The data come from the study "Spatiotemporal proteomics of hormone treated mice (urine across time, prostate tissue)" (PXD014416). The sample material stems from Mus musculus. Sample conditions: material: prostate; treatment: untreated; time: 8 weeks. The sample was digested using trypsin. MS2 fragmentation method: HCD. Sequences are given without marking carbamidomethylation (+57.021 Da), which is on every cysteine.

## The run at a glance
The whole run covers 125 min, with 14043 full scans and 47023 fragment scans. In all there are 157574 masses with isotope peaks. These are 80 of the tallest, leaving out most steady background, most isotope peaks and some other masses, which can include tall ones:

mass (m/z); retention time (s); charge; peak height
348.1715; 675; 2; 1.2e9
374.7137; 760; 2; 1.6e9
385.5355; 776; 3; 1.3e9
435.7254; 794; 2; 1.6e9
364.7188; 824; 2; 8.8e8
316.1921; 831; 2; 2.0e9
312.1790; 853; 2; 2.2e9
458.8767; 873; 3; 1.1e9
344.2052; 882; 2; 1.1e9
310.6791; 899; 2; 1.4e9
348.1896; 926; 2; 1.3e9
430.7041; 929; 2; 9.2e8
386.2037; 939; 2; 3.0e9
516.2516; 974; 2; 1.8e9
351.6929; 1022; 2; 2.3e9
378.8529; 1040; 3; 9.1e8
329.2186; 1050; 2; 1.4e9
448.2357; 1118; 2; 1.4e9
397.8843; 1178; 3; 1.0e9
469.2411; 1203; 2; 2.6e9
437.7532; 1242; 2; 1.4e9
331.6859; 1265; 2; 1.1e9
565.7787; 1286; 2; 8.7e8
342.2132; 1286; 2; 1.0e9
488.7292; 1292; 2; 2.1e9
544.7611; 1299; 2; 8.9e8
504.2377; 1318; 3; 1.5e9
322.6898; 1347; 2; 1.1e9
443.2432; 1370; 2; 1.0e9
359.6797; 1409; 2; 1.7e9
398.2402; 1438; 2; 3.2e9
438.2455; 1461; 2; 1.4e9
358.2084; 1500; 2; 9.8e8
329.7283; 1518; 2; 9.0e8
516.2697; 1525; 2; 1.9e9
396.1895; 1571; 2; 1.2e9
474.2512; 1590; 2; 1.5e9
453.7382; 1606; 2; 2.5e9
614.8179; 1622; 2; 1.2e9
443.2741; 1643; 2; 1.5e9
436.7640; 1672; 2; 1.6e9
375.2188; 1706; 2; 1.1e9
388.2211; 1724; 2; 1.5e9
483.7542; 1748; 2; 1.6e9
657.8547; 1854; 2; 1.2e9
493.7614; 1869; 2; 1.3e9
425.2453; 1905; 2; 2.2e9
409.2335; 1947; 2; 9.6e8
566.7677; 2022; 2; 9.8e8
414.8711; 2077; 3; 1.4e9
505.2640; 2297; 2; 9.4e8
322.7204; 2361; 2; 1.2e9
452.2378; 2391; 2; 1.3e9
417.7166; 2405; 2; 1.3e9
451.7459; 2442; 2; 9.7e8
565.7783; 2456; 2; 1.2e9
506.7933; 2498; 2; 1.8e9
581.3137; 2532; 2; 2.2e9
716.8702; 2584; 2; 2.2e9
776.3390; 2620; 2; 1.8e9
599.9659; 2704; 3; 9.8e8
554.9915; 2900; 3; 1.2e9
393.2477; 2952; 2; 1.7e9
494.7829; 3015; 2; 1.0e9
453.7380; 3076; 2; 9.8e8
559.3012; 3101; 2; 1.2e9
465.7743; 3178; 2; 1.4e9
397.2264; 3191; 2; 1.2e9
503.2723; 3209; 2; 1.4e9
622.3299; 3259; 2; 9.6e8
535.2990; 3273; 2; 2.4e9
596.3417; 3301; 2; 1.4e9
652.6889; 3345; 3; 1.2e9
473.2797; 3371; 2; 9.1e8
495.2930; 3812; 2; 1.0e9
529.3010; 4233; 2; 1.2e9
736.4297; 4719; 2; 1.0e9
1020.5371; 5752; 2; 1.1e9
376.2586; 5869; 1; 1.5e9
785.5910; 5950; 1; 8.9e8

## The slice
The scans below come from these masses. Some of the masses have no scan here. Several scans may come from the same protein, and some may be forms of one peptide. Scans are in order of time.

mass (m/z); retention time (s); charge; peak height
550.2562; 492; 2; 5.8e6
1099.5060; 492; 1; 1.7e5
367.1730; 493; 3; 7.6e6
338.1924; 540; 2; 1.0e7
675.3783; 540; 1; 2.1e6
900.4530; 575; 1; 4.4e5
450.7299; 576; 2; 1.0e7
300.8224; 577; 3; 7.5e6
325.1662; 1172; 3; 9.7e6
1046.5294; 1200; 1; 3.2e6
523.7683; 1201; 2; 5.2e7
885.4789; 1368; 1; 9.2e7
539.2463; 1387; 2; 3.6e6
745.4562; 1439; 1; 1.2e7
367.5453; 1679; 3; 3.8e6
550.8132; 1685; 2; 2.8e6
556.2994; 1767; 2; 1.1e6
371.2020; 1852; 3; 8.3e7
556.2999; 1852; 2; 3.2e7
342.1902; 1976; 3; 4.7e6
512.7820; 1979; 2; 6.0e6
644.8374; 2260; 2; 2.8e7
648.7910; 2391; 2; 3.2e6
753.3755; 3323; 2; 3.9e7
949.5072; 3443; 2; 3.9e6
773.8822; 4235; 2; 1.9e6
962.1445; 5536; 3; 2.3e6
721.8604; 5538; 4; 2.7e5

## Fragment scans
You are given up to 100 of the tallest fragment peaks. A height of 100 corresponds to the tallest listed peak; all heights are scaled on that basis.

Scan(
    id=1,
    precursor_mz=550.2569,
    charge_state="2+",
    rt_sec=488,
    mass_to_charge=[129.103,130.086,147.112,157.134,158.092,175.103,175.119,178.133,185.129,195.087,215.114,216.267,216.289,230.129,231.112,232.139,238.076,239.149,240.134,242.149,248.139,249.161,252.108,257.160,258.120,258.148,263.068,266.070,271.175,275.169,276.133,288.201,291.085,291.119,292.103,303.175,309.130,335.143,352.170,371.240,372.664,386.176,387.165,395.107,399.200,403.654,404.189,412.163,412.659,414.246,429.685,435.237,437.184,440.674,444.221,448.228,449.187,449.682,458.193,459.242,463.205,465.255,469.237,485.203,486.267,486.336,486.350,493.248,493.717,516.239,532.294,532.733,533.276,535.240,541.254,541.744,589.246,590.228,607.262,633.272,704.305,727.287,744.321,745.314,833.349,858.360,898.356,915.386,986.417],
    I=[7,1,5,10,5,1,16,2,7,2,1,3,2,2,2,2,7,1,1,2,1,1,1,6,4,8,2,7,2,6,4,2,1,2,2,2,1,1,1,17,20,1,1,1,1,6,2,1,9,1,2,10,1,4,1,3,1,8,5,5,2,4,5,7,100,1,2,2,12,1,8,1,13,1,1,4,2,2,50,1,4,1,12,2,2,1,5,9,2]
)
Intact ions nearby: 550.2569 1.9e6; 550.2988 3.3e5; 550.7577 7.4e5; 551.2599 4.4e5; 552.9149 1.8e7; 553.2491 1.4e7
Candidates:
- LAGNHGSCAGR 0.99
Interpreted peaks: 157.13 a2, 158.09 y1-NH3, 175.12 y1, 185.13 b2, 215.11 y2-NH3, 232.14 y2, 242.15 b3, 303.18 y3, 309.13 int(GNH), 372.66 y7^2, 429.69 y8^2, 449.19 y9-H2O^2, 449.68 y9-NH3^2, 458.19 y9^2, 463.21 y4, 465.26 a5, 485.20 y10-NH3^2, 493.25 b5, 493.72 y10^2, 541.25 precursor-H2O^2, 541.74 precursor-NH3^2, 589.25 y6-H2O, 590.23 y6-NH3, 607.26 y6, 727.29 y7-NH3, 744.32 y7, 858.36 y8, 898.36 y9-NH3, 915.39 y9, 986.42 y10

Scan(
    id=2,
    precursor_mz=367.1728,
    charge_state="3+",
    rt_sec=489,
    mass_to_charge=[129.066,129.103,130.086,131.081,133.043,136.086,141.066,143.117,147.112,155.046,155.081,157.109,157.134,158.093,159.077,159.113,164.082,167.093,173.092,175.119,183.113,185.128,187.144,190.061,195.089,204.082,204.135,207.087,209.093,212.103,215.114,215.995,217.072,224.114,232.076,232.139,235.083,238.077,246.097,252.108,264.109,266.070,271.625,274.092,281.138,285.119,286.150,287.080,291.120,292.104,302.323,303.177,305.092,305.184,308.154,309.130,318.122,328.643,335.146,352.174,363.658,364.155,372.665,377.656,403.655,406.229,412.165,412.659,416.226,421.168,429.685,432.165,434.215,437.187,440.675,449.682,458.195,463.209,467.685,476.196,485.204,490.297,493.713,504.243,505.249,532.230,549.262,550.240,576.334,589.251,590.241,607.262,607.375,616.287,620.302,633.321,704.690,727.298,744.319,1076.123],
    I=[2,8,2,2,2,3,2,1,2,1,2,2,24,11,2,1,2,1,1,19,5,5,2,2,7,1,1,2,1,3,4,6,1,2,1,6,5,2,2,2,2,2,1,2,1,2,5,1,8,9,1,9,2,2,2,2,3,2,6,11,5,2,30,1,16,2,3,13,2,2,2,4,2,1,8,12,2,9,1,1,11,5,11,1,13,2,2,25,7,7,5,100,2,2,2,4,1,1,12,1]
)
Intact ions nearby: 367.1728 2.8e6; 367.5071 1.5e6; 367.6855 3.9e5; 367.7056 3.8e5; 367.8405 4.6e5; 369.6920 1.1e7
The same neutral mass as scan 1, in a different charge state and at about the same time. The peaks in common include that scan's y3, y4, y6, y7, y7^2, y8^2, y9^2 and y10^2.
Candidates:
- LAGNHGSCAGR 0.99
Interpreted peaks: 129.07 int(AG), 133.04 C(cam) immonium, 157.11 y1-H2O, 157.13 a2, 158.09 y1-NH3, 167.09 int(HG-CO), 175.12 y1, 185.13 b2, 195.09 int(HG), 215.11 y2-NH3, 224.11 int(NH-CO), 232.08 int(CA), 232.14 y2, 252.11 int(NH), 286.15 y3-NH3, 287.08 int(GSC-H2O), 303.18 y3, 305.09 int(GSC), 309.13 int(GNH), 363.66 y7-H2O^2, 364.16 y7-NH3^2, 372.67 y7^2, 421.17 y8-NH3^2, 429.69 y8^2, 449.68 y9-NH3^2, 458.20 y9^2, 463.21 y4, 485.20 y10-NH3^2, 493.71 y10^2, 532.23 y5-H2O, 550.24 y5, 589.25 y6-H2O, 590.24 y6-NH3, 607.26 y6, 727.30 y7-NH3, 744.32 y7

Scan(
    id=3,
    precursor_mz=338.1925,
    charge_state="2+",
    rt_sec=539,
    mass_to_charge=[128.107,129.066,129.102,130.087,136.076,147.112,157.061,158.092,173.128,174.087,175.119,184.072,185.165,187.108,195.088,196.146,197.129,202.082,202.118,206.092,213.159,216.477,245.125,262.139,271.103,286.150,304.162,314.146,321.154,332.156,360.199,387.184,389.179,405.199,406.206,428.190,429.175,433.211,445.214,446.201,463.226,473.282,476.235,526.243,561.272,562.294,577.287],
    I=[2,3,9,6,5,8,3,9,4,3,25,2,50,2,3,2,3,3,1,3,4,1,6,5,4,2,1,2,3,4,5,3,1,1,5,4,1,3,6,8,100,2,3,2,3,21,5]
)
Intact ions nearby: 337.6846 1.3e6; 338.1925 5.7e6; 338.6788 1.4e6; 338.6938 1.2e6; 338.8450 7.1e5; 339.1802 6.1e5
Candidates:
- LVGGSSR 0.98
Interpreted peaks: 158.09 y1-NH3, 175.12 y1, 184.07 int(GGS-H2O), 185.17 a2, 202.08 int(GGS), 213.16 b2, 245.13 y2-NH3, 332.16 y3-NH3, 389.18 y4-NH3, 406.21 y4, 445.21 y5-H2O, 446.20 y5-NH3, 463.23 y5, 562.29 y6

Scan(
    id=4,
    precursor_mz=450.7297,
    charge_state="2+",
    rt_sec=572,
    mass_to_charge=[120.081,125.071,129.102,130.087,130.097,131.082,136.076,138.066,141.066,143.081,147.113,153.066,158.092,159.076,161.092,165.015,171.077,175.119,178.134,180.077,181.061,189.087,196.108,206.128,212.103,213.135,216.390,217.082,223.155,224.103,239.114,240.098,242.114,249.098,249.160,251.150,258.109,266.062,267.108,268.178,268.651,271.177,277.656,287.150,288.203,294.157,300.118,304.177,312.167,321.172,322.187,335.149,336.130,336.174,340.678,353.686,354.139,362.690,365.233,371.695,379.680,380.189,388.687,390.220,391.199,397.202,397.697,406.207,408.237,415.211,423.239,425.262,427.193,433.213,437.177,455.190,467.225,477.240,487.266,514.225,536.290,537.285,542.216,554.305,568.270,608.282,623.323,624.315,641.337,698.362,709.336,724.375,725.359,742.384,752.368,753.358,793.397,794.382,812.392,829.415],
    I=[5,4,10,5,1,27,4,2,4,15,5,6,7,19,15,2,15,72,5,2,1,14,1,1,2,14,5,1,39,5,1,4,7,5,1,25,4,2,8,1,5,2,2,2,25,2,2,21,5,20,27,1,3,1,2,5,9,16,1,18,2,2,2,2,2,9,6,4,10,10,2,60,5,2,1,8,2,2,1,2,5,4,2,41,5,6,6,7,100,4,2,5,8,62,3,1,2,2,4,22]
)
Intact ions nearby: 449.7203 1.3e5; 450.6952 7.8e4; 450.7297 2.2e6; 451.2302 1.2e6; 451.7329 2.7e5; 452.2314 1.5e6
Candidates:
- ASTSEHIR 0.99
Interpreted peaks: 131.08 a2, 141.07 b2-H2O, 158.09 y1-NH3, 159.08 b2, 161.09 int(ST-CO), 171.08 int(ST-H2O), 175.12 y1, 189.09 int(ST), 217.08 int(SE), 223.16 int(HI-CO), 239.11 int(EH-CO), 242.11 b3-H2O, 249.10 int(EH-H2O), 251.15 int(HI), 267.11 int(EH), 268.65 y4-H2O^2, 271.18 y2-NH3, 277.66 y4^2, 288.20 y2, 312.17 y5-H2O^2, 321.17 y5^2, 336.13 int(SEH-H2O), 354.14 int(SEH), 362.69 y6-H2O^2, 371.70 y6^2, 406.21 y7-H2O^2, 408.24 y3-NH3, 415.21 y7^2, 425.26 y3, 455.19 int(TSEH), 467.23 int(SEHI), 536.29 y4-H2O, 554.31 y4, 623.32 y5-H2O, 624.32 y5-NH3, 641.34 y5, 724.38 y6-H2O, 725.36 y6-NH3, 742.38 y6, 812.39 y7-NH3, 829.42 y7

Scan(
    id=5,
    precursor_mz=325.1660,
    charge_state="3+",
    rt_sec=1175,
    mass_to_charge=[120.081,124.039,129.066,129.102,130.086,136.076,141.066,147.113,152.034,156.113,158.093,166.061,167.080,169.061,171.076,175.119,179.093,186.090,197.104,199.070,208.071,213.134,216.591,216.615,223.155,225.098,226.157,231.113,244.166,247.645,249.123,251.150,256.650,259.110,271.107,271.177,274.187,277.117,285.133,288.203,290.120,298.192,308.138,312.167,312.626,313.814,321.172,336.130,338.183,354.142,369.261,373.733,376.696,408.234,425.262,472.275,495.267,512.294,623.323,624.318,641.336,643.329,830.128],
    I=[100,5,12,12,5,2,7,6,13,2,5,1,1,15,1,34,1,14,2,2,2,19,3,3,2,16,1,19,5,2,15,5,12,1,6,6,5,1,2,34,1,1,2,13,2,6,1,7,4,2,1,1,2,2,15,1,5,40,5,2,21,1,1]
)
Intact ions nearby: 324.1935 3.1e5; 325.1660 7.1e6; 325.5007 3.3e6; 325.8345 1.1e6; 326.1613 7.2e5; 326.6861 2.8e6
Candidates:
- GQFESHLR 0.99
Interpreted peaks: 120.08 F immonium, 158.09 a2, 169.06 b2-NH3, 175.12 y1, 186.09 b2, 197.10 int(SH-CO), 213.13 y3^2, 223.16 int(HL-CO), 225.10 int(SH), 247.65 y4-H2O^2, 249.12 int(FE-CO), 251.15 int(HL), 256.65 y4^2, 259.11 int(FE-H2O), 271.18 y2-NH3, 277.12 int(FE), 288.20 y2, 312.17 y5-H2O^2, 321.17 y5^2, 336.13 int(ESH-H2O), 338.18 int(SHL), 354.14 int(ESH), 408.23 y3-NH3, 425.26 y3, 495.27 y4-NH3, 512.29 y4, 623.32 y5-H2O, 641.34 y5

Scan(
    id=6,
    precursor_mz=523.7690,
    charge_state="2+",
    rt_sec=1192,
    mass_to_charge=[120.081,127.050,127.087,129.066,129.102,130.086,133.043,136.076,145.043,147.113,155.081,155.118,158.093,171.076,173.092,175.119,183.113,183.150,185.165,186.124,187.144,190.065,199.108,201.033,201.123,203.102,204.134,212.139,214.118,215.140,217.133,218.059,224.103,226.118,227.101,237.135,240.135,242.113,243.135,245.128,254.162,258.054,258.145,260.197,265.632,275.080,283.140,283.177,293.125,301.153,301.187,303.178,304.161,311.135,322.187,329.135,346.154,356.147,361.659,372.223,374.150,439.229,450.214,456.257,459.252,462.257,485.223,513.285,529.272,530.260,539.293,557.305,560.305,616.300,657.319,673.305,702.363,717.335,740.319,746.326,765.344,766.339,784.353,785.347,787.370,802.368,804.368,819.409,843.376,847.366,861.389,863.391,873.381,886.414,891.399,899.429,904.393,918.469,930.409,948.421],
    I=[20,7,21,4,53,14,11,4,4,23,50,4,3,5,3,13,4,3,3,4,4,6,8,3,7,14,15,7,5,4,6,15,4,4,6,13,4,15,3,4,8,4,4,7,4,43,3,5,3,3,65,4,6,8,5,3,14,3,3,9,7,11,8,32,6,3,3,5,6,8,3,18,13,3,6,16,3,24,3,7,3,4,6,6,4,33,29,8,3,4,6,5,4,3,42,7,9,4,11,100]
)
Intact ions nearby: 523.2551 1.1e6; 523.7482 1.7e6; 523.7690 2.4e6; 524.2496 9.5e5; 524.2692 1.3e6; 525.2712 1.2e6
Candidates:
- CGGVITSAPGK 0.99
Interpreted peaks: 129.10 y1-H2O, 130.09 y1-NH3, 133.04 a1, 147.11 y1, 186.12 y2-H2O, 190.07 a2, 204.13 y2, 214.12 int(GGV), 218.06 b2, 226.12 int(APG), 275.08 b3, 283.18 y3-H2O, 301.19 y3, 346.15 a4, 372.22 y4, 374.15 b4, 459.25 y5, 560.31 y6

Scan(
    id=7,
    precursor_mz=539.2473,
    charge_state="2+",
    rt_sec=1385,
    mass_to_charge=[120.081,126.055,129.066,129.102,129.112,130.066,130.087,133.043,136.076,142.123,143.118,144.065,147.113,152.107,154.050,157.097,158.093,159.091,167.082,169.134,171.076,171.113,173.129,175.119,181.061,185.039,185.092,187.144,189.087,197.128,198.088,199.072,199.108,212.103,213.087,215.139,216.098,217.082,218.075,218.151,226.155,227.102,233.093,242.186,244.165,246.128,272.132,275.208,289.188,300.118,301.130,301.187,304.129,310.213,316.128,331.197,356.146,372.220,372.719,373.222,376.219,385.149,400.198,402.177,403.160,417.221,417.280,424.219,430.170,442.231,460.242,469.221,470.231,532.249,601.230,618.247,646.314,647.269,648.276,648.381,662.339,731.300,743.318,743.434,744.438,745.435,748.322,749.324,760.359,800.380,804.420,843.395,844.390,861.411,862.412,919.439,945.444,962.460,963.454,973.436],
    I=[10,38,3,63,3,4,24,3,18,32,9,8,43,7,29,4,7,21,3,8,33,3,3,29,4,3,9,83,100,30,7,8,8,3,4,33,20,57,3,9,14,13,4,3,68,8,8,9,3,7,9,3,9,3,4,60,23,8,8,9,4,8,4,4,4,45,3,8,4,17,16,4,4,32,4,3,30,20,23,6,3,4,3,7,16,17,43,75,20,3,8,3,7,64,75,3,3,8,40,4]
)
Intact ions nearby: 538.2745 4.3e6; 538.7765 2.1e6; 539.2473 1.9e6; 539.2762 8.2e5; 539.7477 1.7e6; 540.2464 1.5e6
Candidates:
- SETNWESPK 0.99
Interpreted peaks: 129.10 y1-H2O, 130.09 y1-NH3, 147.11 y1, 159.09 W immonium, 189.09 a2, 199.07 b2-H2O, 217.08 b2, 226.16 y2-H2O, 244.17 y2, 300.12 b3-H2O, 331.20 y3, 385.15 int(WES-H2O), 402.18 int(TNW), 403.16 int(WES), 430.17 int(NWE), 442.23 y4-H2O, 460.24 y4, 601.23 b5-NH3, 618.25 b5, 646.31 y5, 760.36 y6, 843.40 y7-H2O, 844.39 y7-NH3, 861.41 y7

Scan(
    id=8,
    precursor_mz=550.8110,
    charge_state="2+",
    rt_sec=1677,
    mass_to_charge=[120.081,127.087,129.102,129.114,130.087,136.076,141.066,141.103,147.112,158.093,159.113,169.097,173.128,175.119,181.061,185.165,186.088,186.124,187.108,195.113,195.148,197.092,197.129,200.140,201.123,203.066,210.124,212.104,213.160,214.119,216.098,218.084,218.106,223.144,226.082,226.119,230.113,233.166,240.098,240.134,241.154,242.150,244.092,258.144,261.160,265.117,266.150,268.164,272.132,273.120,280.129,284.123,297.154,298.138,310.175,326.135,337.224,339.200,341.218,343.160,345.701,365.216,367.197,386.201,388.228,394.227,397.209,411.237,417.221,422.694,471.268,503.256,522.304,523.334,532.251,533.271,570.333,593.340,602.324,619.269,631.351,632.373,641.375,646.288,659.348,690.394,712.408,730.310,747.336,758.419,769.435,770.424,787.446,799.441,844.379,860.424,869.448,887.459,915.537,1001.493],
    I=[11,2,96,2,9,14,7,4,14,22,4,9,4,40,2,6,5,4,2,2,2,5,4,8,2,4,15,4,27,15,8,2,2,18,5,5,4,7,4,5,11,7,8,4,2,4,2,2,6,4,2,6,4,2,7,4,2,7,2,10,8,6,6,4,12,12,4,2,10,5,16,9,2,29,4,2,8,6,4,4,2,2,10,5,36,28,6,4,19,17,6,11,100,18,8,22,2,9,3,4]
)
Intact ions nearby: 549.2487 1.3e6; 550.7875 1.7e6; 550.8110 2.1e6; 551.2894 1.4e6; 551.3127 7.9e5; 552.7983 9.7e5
Candidates:
- NAKPPAVFTR 0.90
Interpreted peaks: 120.08 F immonium, 129.11 R immonium, 158.09 a2, 175.12 y1, 186.09 b2, 266.15 int(PPA), 268.16 int(PAV), 297.15 b3-NH3, 345.70 y6^2, 365.22 int(PPAV), 394.23 y7^2, 411.24 b4, 522.30 y4, 593.34 y5, 690.39 y6, 769.44 y7-H2O, 770.42 y7-NH3, 787.45 y7, 915.54 y8
Likely co-fragmented peptide: VNEVGVDVNR (2+, m/z 550.79): 214.12 b2, 343.16 b3, 388.23 y3, 503.26 y4, 602.32 y5, 659.35 y6, 758.42 y7, 887.46 y8

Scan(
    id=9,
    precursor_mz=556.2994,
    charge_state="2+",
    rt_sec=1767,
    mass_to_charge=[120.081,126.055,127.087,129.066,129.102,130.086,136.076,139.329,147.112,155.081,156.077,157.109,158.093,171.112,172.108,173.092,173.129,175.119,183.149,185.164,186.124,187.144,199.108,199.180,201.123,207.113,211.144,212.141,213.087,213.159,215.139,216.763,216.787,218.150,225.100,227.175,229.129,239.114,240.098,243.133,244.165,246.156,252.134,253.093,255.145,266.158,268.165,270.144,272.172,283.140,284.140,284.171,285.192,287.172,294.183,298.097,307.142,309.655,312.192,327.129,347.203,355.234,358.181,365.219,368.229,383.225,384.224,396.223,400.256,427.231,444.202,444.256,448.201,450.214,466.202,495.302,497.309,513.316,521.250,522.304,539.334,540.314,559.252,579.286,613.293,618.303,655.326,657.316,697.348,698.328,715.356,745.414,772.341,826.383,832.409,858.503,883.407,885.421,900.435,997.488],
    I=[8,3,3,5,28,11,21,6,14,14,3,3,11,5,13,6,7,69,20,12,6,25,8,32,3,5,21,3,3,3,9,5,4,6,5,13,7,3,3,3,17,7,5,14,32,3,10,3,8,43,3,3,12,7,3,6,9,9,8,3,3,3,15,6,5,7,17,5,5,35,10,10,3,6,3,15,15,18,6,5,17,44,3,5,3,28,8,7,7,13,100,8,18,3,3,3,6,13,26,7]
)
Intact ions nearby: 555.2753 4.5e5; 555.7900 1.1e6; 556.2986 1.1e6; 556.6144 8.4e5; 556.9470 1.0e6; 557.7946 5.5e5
Candidates:
- ILLDNVHCK 0.90
Interpreted peaks: 129.10 y1-H2O, 130.09 y1-NH3, 147.11 y1, 199.18 a2, 227.18 b2, 307.14 y2, 444.20 y3, 657.32 y5, 772.34 y6, 885.42 y7

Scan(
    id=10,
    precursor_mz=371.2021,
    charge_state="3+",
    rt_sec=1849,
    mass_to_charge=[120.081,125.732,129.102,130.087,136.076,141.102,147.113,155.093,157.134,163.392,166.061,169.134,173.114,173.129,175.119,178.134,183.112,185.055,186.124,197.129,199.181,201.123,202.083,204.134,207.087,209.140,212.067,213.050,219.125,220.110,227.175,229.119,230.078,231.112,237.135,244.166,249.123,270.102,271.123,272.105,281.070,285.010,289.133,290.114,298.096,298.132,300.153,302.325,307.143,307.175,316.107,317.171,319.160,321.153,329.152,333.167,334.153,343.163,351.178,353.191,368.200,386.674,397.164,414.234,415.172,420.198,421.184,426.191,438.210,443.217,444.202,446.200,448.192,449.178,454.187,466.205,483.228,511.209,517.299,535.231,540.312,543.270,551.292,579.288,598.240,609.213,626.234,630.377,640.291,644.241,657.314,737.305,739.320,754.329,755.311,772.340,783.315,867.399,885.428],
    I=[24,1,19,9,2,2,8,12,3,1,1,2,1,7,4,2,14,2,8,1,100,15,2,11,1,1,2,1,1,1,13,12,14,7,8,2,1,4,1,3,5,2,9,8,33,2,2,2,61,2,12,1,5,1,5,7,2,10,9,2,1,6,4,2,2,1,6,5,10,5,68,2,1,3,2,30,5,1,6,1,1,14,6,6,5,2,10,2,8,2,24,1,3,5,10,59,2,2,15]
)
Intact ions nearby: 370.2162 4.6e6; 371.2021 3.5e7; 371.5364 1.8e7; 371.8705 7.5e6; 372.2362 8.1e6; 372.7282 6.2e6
Same neutral mass as scan 9, in a different charge state. The peaks in common include scan 9's b2, y1, y2, y3, y5, y6 and y7.
Candidates:
- ILLDNVHCK 0.99
Interpreted peaks: 129.10 y1-H2O, 130.09 y1-NH3, 147.11 y1, 199.18 a2, 201.12 int(LD-CO), 202.08 int(DN-CO), 209.14 int(VH-CO), 227.18 b2, 229.12 int(LD), 230.08 int(DN), 237.14 int(VH), 270.10 int(HC-CO), 289.13 y2-H2O, 290.11 y2-NH3, 298.10 int(HC), 307.14 y2, 343.16 int(LDN), 351.18 int(NVH), 386.67 y6^2, 397.16 int(VHC), 426.19 y3-H2O, 443.22 y7^2, 444.20 y3, 466.21 int(DNVH), 511.21 int(NVHC), 543.27 y4, 640.29 y5-NH3, 657.31 y5, 754.33 y6-H2O, 755.31 y6-NH3, 772.34 y6, 885.43 y7

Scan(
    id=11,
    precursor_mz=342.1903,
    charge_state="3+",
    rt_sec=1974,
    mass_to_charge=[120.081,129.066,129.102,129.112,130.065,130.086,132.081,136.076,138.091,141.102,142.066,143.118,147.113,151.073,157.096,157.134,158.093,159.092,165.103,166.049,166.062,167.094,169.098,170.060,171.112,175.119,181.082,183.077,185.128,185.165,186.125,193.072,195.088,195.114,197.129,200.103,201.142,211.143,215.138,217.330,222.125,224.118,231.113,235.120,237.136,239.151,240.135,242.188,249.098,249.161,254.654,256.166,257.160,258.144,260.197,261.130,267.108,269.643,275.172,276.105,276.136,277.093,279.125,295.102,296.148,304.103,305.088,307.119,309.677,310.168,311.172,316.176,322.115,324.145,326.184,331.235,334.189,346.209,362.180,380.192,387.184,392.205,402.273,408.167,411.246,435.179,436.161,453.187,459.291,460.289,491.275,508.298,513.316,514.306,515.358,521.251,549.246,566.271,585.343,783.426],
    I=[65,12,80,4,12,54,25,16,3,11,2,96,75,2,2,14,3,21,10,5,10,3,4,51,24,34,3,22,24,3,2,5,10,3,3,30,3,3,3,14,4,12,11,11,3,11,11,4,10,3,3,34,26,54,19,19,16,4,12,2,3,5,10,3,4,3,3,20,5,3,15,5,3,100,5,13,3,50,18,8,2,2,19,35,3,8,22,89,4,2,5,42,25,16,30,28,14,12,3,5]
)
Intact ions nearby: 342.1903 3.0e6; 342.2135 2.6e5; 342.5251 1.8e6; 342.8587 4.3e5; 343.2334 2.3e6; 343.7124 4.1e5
Candidates:
- WHELLAQK 0.99
Interpreted peaks: 129.10 y1-H2O, 130.09 y1-NH3, 138.09 y2^2, 147.11 y1, 159.09 W immonium, 257.16 y2-H2O, 258.14 y2-NH3, 275.17 y2, 296.15 a2, 324.15 b2, 346.21 y3, 362.18 int(HEL-H2O), 380.19 int(HEL), 435.18 b3-H2O, 453.19 b3, 459.29 y4, 566.27 b4

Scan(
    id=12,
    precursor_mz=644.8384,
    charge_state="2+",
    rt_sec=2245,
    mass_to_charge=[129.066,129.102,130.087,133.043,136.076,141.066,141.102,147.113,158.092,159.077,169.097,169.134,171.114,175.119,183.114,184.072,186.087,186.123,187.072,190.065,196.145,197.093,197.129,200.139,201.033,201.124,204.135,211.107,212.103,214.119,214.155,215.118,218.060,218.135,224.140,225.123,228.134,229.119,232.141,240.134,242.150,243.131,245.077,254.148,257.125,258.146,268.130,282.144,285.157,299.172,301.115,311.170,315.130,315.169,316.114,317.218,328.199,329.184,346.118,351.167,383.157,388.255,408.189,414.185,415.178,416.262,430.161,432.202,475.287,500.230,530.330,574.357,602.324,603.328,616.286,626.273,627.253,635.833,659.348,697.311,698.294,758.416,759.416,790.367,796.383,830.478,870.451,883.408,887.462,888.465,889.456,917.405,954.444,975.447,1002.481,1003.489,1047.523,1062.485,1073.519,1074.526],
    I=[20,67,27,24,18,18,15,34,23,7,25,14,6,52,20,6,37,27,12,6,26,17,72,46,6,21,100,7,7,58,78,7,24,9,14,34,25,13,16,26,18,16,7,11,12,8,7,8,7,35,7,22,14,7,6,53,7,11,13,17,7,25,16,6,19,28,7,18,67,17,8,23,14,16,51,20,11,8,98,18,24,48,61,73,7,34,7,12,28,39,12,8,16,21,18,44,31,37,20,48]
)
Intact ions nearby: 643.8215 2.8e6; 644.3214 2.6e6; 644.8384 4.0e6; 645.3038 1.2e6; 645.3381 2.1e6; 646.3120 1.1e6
Candidates:
- QLGCGQAVSALGK 0.99
Interpreted peaks: 129.10 y1-H2O, 130.09 y1-NH3, 133.04 C(cam) immonium, 147.11 y1, 186.12 y2-H2O, 204.14 y2, 214.16 a2, 224.14 b2-H2O, 225.12 b2-NH3, 240.13 int(AVS-H2O), 242.15 b2, 257.13 int(GQA), 258.15 int(AVS), 282.14 b3-NH3, 299.17 b3, 317.22 y3, 329.18 int(AVSA), 346.12 int(CGQ), 388.26 y4, 475.29 y5, 574.36 y6, 626.27 b6-H2O, 627.25 b6-NH3, 635.83 precursor-H2O^2, 697.31 b7-H2O, 698.29 b7-NH3, 796.38 b8-H2O, 830.48 y9, 883.41 b9-H2O, 954.44 b10-H2O, 1047.52 y11
Likely co-fragmented peptide: VNADEVGGEALGR (2+, m/z 643.82): 175.12 y1, 214.12 b2, 232.14 y2, 285.16 b3, 416.26 y4, 602.32 y6, 659.35 y7, 758.42 y8, 887.46 y9, 1002.48 y10, 1073.52 y11

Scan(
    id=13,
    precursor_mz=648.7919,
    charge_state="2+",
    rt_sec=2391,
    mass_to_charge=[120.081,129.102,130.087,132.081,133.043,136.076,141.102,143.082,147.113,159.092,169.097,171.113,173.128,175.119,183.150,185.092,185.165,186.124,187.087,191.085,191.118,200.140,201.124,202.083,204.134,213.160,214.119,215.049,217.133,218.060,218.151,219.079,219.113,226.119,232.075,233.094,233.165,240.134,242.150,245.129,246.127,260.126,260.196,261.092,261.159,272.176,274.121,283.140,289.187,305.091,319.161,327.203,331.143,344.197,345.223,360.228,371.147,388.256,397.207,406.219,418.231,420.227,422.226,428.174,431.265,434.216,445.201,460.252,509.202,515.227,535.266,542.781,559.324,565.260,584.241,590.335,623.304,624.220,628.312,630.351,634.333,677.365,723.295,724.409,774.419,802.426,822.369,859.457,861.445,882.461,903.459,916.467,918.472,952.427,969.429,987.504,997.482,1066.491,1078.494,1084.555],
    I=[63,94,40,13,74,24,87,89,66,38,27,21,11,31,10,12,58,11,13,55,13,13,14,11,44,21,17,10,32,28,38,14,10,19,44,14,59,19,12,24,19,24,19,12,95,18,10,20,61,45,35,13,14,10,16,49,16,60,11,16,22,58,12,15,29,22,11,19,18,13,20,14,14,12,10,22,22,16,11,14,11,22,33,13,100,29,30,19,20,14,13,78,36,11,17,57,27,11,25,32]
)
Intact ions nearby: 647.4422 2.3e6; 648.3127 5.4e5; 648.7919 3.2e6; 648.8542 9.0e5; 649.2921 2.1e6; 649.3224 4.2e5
Candidates:
- SMCGSPSGICLK 0.99
Interpreted peaks: 129.10 y1-H2O, 130.09 y1-NH3, 133.04 C(cam) immonium, 147.11 y1, 191.09 a2, 219.08 b2, 260.20 y2, 420.23 y3, 422.23 y8-H2O^2, 590.34 y5, 677.37 y6, 774.42 y7, 861.45 y8, 918.47 y9, 1078.49 y10

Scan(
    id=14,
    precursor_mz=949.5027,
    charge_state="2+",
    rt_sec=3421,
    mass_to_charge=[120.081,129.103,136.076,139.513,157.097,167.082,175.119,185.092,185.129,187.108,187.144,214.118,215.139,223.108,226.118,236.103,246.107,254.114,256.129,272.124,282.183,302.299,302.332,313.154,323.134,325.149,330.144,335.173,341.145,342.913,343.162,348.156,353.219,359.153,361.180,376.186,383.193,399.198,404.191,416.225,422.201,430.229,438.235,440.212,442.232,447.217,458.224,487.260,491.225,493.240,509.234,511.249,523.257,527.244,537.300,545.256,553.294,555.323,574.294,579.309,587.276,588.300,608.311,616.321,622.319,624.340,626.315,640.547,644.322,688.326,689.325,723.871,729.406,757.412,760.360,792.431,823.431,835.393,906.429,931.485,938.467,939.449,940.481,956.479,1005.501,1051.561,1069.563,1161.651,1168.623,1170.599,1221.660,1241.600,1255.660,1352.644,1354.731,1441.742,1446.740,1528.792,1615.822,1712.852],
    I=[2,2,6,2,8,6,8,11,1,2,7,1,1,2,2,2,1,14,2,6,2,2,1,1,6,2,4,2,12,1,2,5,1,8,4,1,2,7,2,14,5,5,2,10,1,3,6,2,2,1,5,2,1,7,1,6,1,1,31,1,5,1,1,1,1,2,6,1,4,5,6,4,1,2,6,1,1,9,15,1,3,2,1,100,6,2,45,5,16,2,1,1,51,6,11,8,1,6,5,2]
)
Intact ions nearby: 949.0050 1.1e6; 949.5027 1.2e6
Candidates:
- LAPSSSVSVLPVADSAPGSR as its M+1 isotope 0.99
Interpreted peaks: 157.10 int(PS-CO), 167.08 int(PS-H2O), 175.12 y1, 185.09 int(PS), 185.13 b2, 187.11 int(SV), 226.12 int(APG), 254.11 int(PSS-H2O), 256.13 int(APS), 272.12 int(PSS), 282.18 b3, 343.16 int(APSS), 359.15 int(PSSS), 383.19 int(PVAD), 399.20 y4-NH3, 416.23 y4, 438.24 b5-H2O, 458.22 int(PSSSV), 487.26 y5, 545.26 int(PSSSVS), 574.29 y6, 624.34 b7-H2O, 689.33 y7, 760.36 y8, 938.47 y10-H2O, 939.45 y10-NH3, 940.48 precursor-NH3^2, 956.48 y10, 1051.56 y11-H2O, 1069.56 y11, 1168.62 y12, 1255.66 y13, 1354.73 y14, 1441.74 y15, 1528.79 y16, 1615.82 y17, 1712.85 y18

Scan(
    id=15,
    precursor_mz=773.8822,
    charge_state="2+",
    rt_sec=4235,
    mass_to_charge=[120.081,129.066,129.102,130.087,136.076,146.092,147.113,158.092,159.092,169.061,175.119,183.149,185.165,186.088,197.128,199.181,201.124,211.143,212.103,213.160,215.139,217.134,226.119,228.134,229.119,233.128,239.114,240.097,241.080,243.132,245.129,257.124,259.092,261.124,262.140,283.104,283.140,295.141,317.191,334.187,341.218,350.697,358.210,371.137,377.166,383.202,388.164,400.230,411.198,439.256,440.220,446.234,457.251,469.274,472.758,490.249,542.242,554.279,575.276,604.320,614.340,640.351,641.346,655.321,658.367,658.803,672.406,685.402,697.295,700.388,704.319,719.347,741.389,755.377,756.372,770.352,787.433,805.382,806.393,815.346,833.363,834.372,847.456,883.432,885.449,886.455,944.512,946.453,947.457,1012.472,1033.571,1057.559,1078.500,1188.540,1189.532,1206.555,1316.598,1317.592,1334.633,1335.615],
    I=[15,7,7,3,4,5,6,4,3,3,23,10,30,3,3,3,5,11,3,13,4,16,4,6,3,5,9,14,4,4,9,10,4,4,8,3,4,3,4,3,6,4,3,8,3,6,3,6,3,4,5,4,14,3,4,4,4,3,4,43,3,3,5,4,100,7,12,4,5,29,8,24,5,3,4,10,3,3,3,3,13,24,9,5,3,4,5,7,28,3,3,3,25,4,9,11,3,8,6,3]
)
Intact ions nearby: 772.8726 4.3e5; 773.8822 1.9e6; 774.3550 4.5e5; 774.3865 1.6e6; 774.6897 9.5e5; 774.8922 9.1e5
Candidates:
- LVQQMLDDFGPQR 0.90
Interpreted peaks: 120.08 F immonium, 158.09 y1-NH3, 175.12 y1, 185.17 a2, 213.16 b2, 283.14 int(GPQ), 341.22 b3, 383.20 y3-NH3, 388.16 int(QQM), 400.23 y3, 440.22 y4-NH3, 457.25 y4, 469.27 b4, 604.32 y5, 658.80 y11-H2O^2, 719.35 y6, 834.37 y7, 947.46 y8, 1078.50 y9, 1188.54 y10-H2O, 1189.53 y10-NH3, 1206.56 y10, 1316.60 y11-H2O, 1317.59 y11-NH3

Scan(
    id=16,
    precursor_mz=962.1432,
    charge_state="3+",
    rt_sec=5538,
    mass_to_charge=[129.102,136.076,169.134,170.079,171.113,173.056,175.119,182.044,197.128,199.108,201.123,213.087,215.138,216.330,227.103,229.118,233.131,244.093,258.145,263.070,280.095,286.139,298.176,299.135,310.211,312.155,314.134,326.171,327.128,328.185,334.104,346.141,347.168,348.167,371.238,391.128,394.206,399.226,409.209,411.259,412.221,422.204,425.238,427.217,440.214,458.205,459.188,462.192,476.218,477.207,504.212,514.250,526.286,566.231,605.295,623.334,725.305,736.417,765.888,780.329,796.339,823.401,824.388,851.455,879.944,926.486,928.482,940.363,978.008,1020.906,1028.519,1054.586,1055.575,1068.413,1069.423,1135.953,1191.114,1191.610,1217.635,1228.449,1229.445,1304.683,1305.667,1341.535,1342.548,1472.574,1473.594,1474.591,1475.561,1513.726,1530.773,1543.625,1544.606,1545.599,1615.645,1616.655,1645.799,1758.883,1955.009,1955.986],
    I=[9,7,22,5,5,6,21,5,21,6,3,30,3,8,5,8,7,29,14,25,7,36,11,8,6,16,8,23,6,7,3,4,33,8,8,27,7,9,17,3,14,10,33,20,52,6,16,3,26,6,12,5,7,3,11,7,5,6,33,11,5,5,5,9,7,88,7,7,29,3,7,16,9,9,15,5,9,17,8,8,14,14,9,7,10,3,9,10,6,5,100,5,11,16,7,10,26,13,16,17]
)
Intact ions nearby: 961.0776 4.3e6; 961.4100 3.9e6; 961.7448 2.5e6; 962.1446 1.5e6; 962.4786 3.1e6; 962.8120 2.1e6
Candidates:
- GADM[Oxidation]LPDLTPVIDPESYKPSGGWAPVR 0.99
Interpreted peaks: 136.08 Y immonium, 175.12 y1, 244.09 b3, 298.18 int(TPV), 299.14 int(PSGG), 310.21 int(PVI), 314.13 int(PES), 326.17 int(LPD), 327.13 b4-CH4SO, 328.19 int(VID), 371.24 y3, 391.13 b4, 411.26 int(LTPV), 425.24 int(PVID), 427.22 int(PDLT), 440.21 b5-CH4SO, 476.22 a5, 504.21 b5, 605.30 int(PESYK), 765.89 y14^2, 823.40 y15^2, 879.94 y16^2, 926.49 y9, 978.01 y18^2, 1054.59 y10, 1191.11 y22^2, 1191.61 y22^2 M+1, 1217.64 y11, 1304.68 y12, 1530.77 y14, 1645.80 y15, 1758.88 y16, 1955.01 y18
Likely co-fragmented peptide: DGLLDVMVGDNHAAMLCGACGNFDGDR (3+, m/z 960.74): 173.06 b2, 286.14 b3, 347.17 y3, 399.23 b4, 462.19 y4, 514.25 b5, 780.33 y7, 940.36 y8, 1068.41 y10, 1228.45 y11, 1341.54 y12, 1472.57 y13

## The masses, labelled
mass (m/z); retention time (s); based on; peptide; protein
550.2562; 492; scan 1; LAGNHGSCAGR; Cdcp3
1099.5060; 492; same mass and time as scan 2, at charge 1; LAGNHGSCAGR; Cdcp3
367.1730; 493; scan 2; LAGNHGSCAGR; Cdcp3
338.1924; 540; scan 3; LVGGSSR; Cdcp3
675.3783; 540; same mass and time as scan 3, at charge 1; LVGGSSR; Cdcp3
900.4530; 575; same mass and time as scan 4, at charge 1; ASTSEHIR; Cdcp3
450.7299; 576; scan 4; ASTSEHIR; Cdcp3
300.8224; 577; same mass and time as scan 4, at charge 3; ASTSEHIR; Cdcp3
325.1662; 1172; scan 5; GQFESHLR; Asah1
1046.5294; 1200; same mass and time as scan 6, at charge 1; CGGVITSAPGK; Cdcp3
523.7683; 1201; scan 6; CGGVITSAPGK; Cdcp3
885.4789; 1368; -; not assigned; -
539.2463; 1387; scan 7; SETNWESPK; Mtdh
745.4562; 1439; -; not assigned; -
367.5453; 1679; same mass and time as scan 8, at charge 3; NAKPPAVFTR; Cma1
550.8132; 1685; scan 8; NAKPPAVFTR; Cma1
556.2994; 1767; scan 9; ILLDNVHCK; Cdcp3
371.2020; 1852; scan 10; ILLDNVHCK; Cdcp3
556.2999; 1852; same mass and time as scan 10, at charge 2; ILLDNVHCK; Cdcp3
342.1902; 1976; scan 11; WHELLAQK; Asah1
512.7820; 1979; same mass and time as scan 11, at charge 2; WHELLAQK; Asah1
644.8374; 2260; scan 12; QLGCGQAVSALGK; Cdcp3
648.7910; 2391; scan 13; SMCGSPSGICLK; Itga6
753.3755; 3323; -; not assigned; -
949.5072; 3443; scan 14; LAPSSSVSVLPVADSAPGSR as its M+1 isotope; Cdcp3
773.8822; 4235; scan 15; LVQQMLDDFGPQR; Urod
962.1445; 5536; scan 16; GADM[Oxidation]LPDLTPVIDPESYKPSGGWAPVR; Cdcp3
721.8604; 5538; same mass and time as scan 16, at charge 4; GADM[Oxidation]LPDLTPVIDPESYKPSGGWAPVR; Cdcp3

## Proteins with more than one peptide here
- Scans 1, 2, 3, 4, 6, 9, 10, 12, 14 and 16: 8 peptides of Scavenger receptor cysteine-rich domain-containing protein DMBT1 (Cdcp3, A0A1L1SUH6). These scans cover residues 299-318, 329-366, 416-424, 482-492, 513-520, 678-690 and 756-762 of its 2696 residues.
- Scans 5 and 11: 2 peptides of Acid ceramidase (Asah1, Q9WV54). These scans cover residues 61-68 and 378-385 of its 394 residues.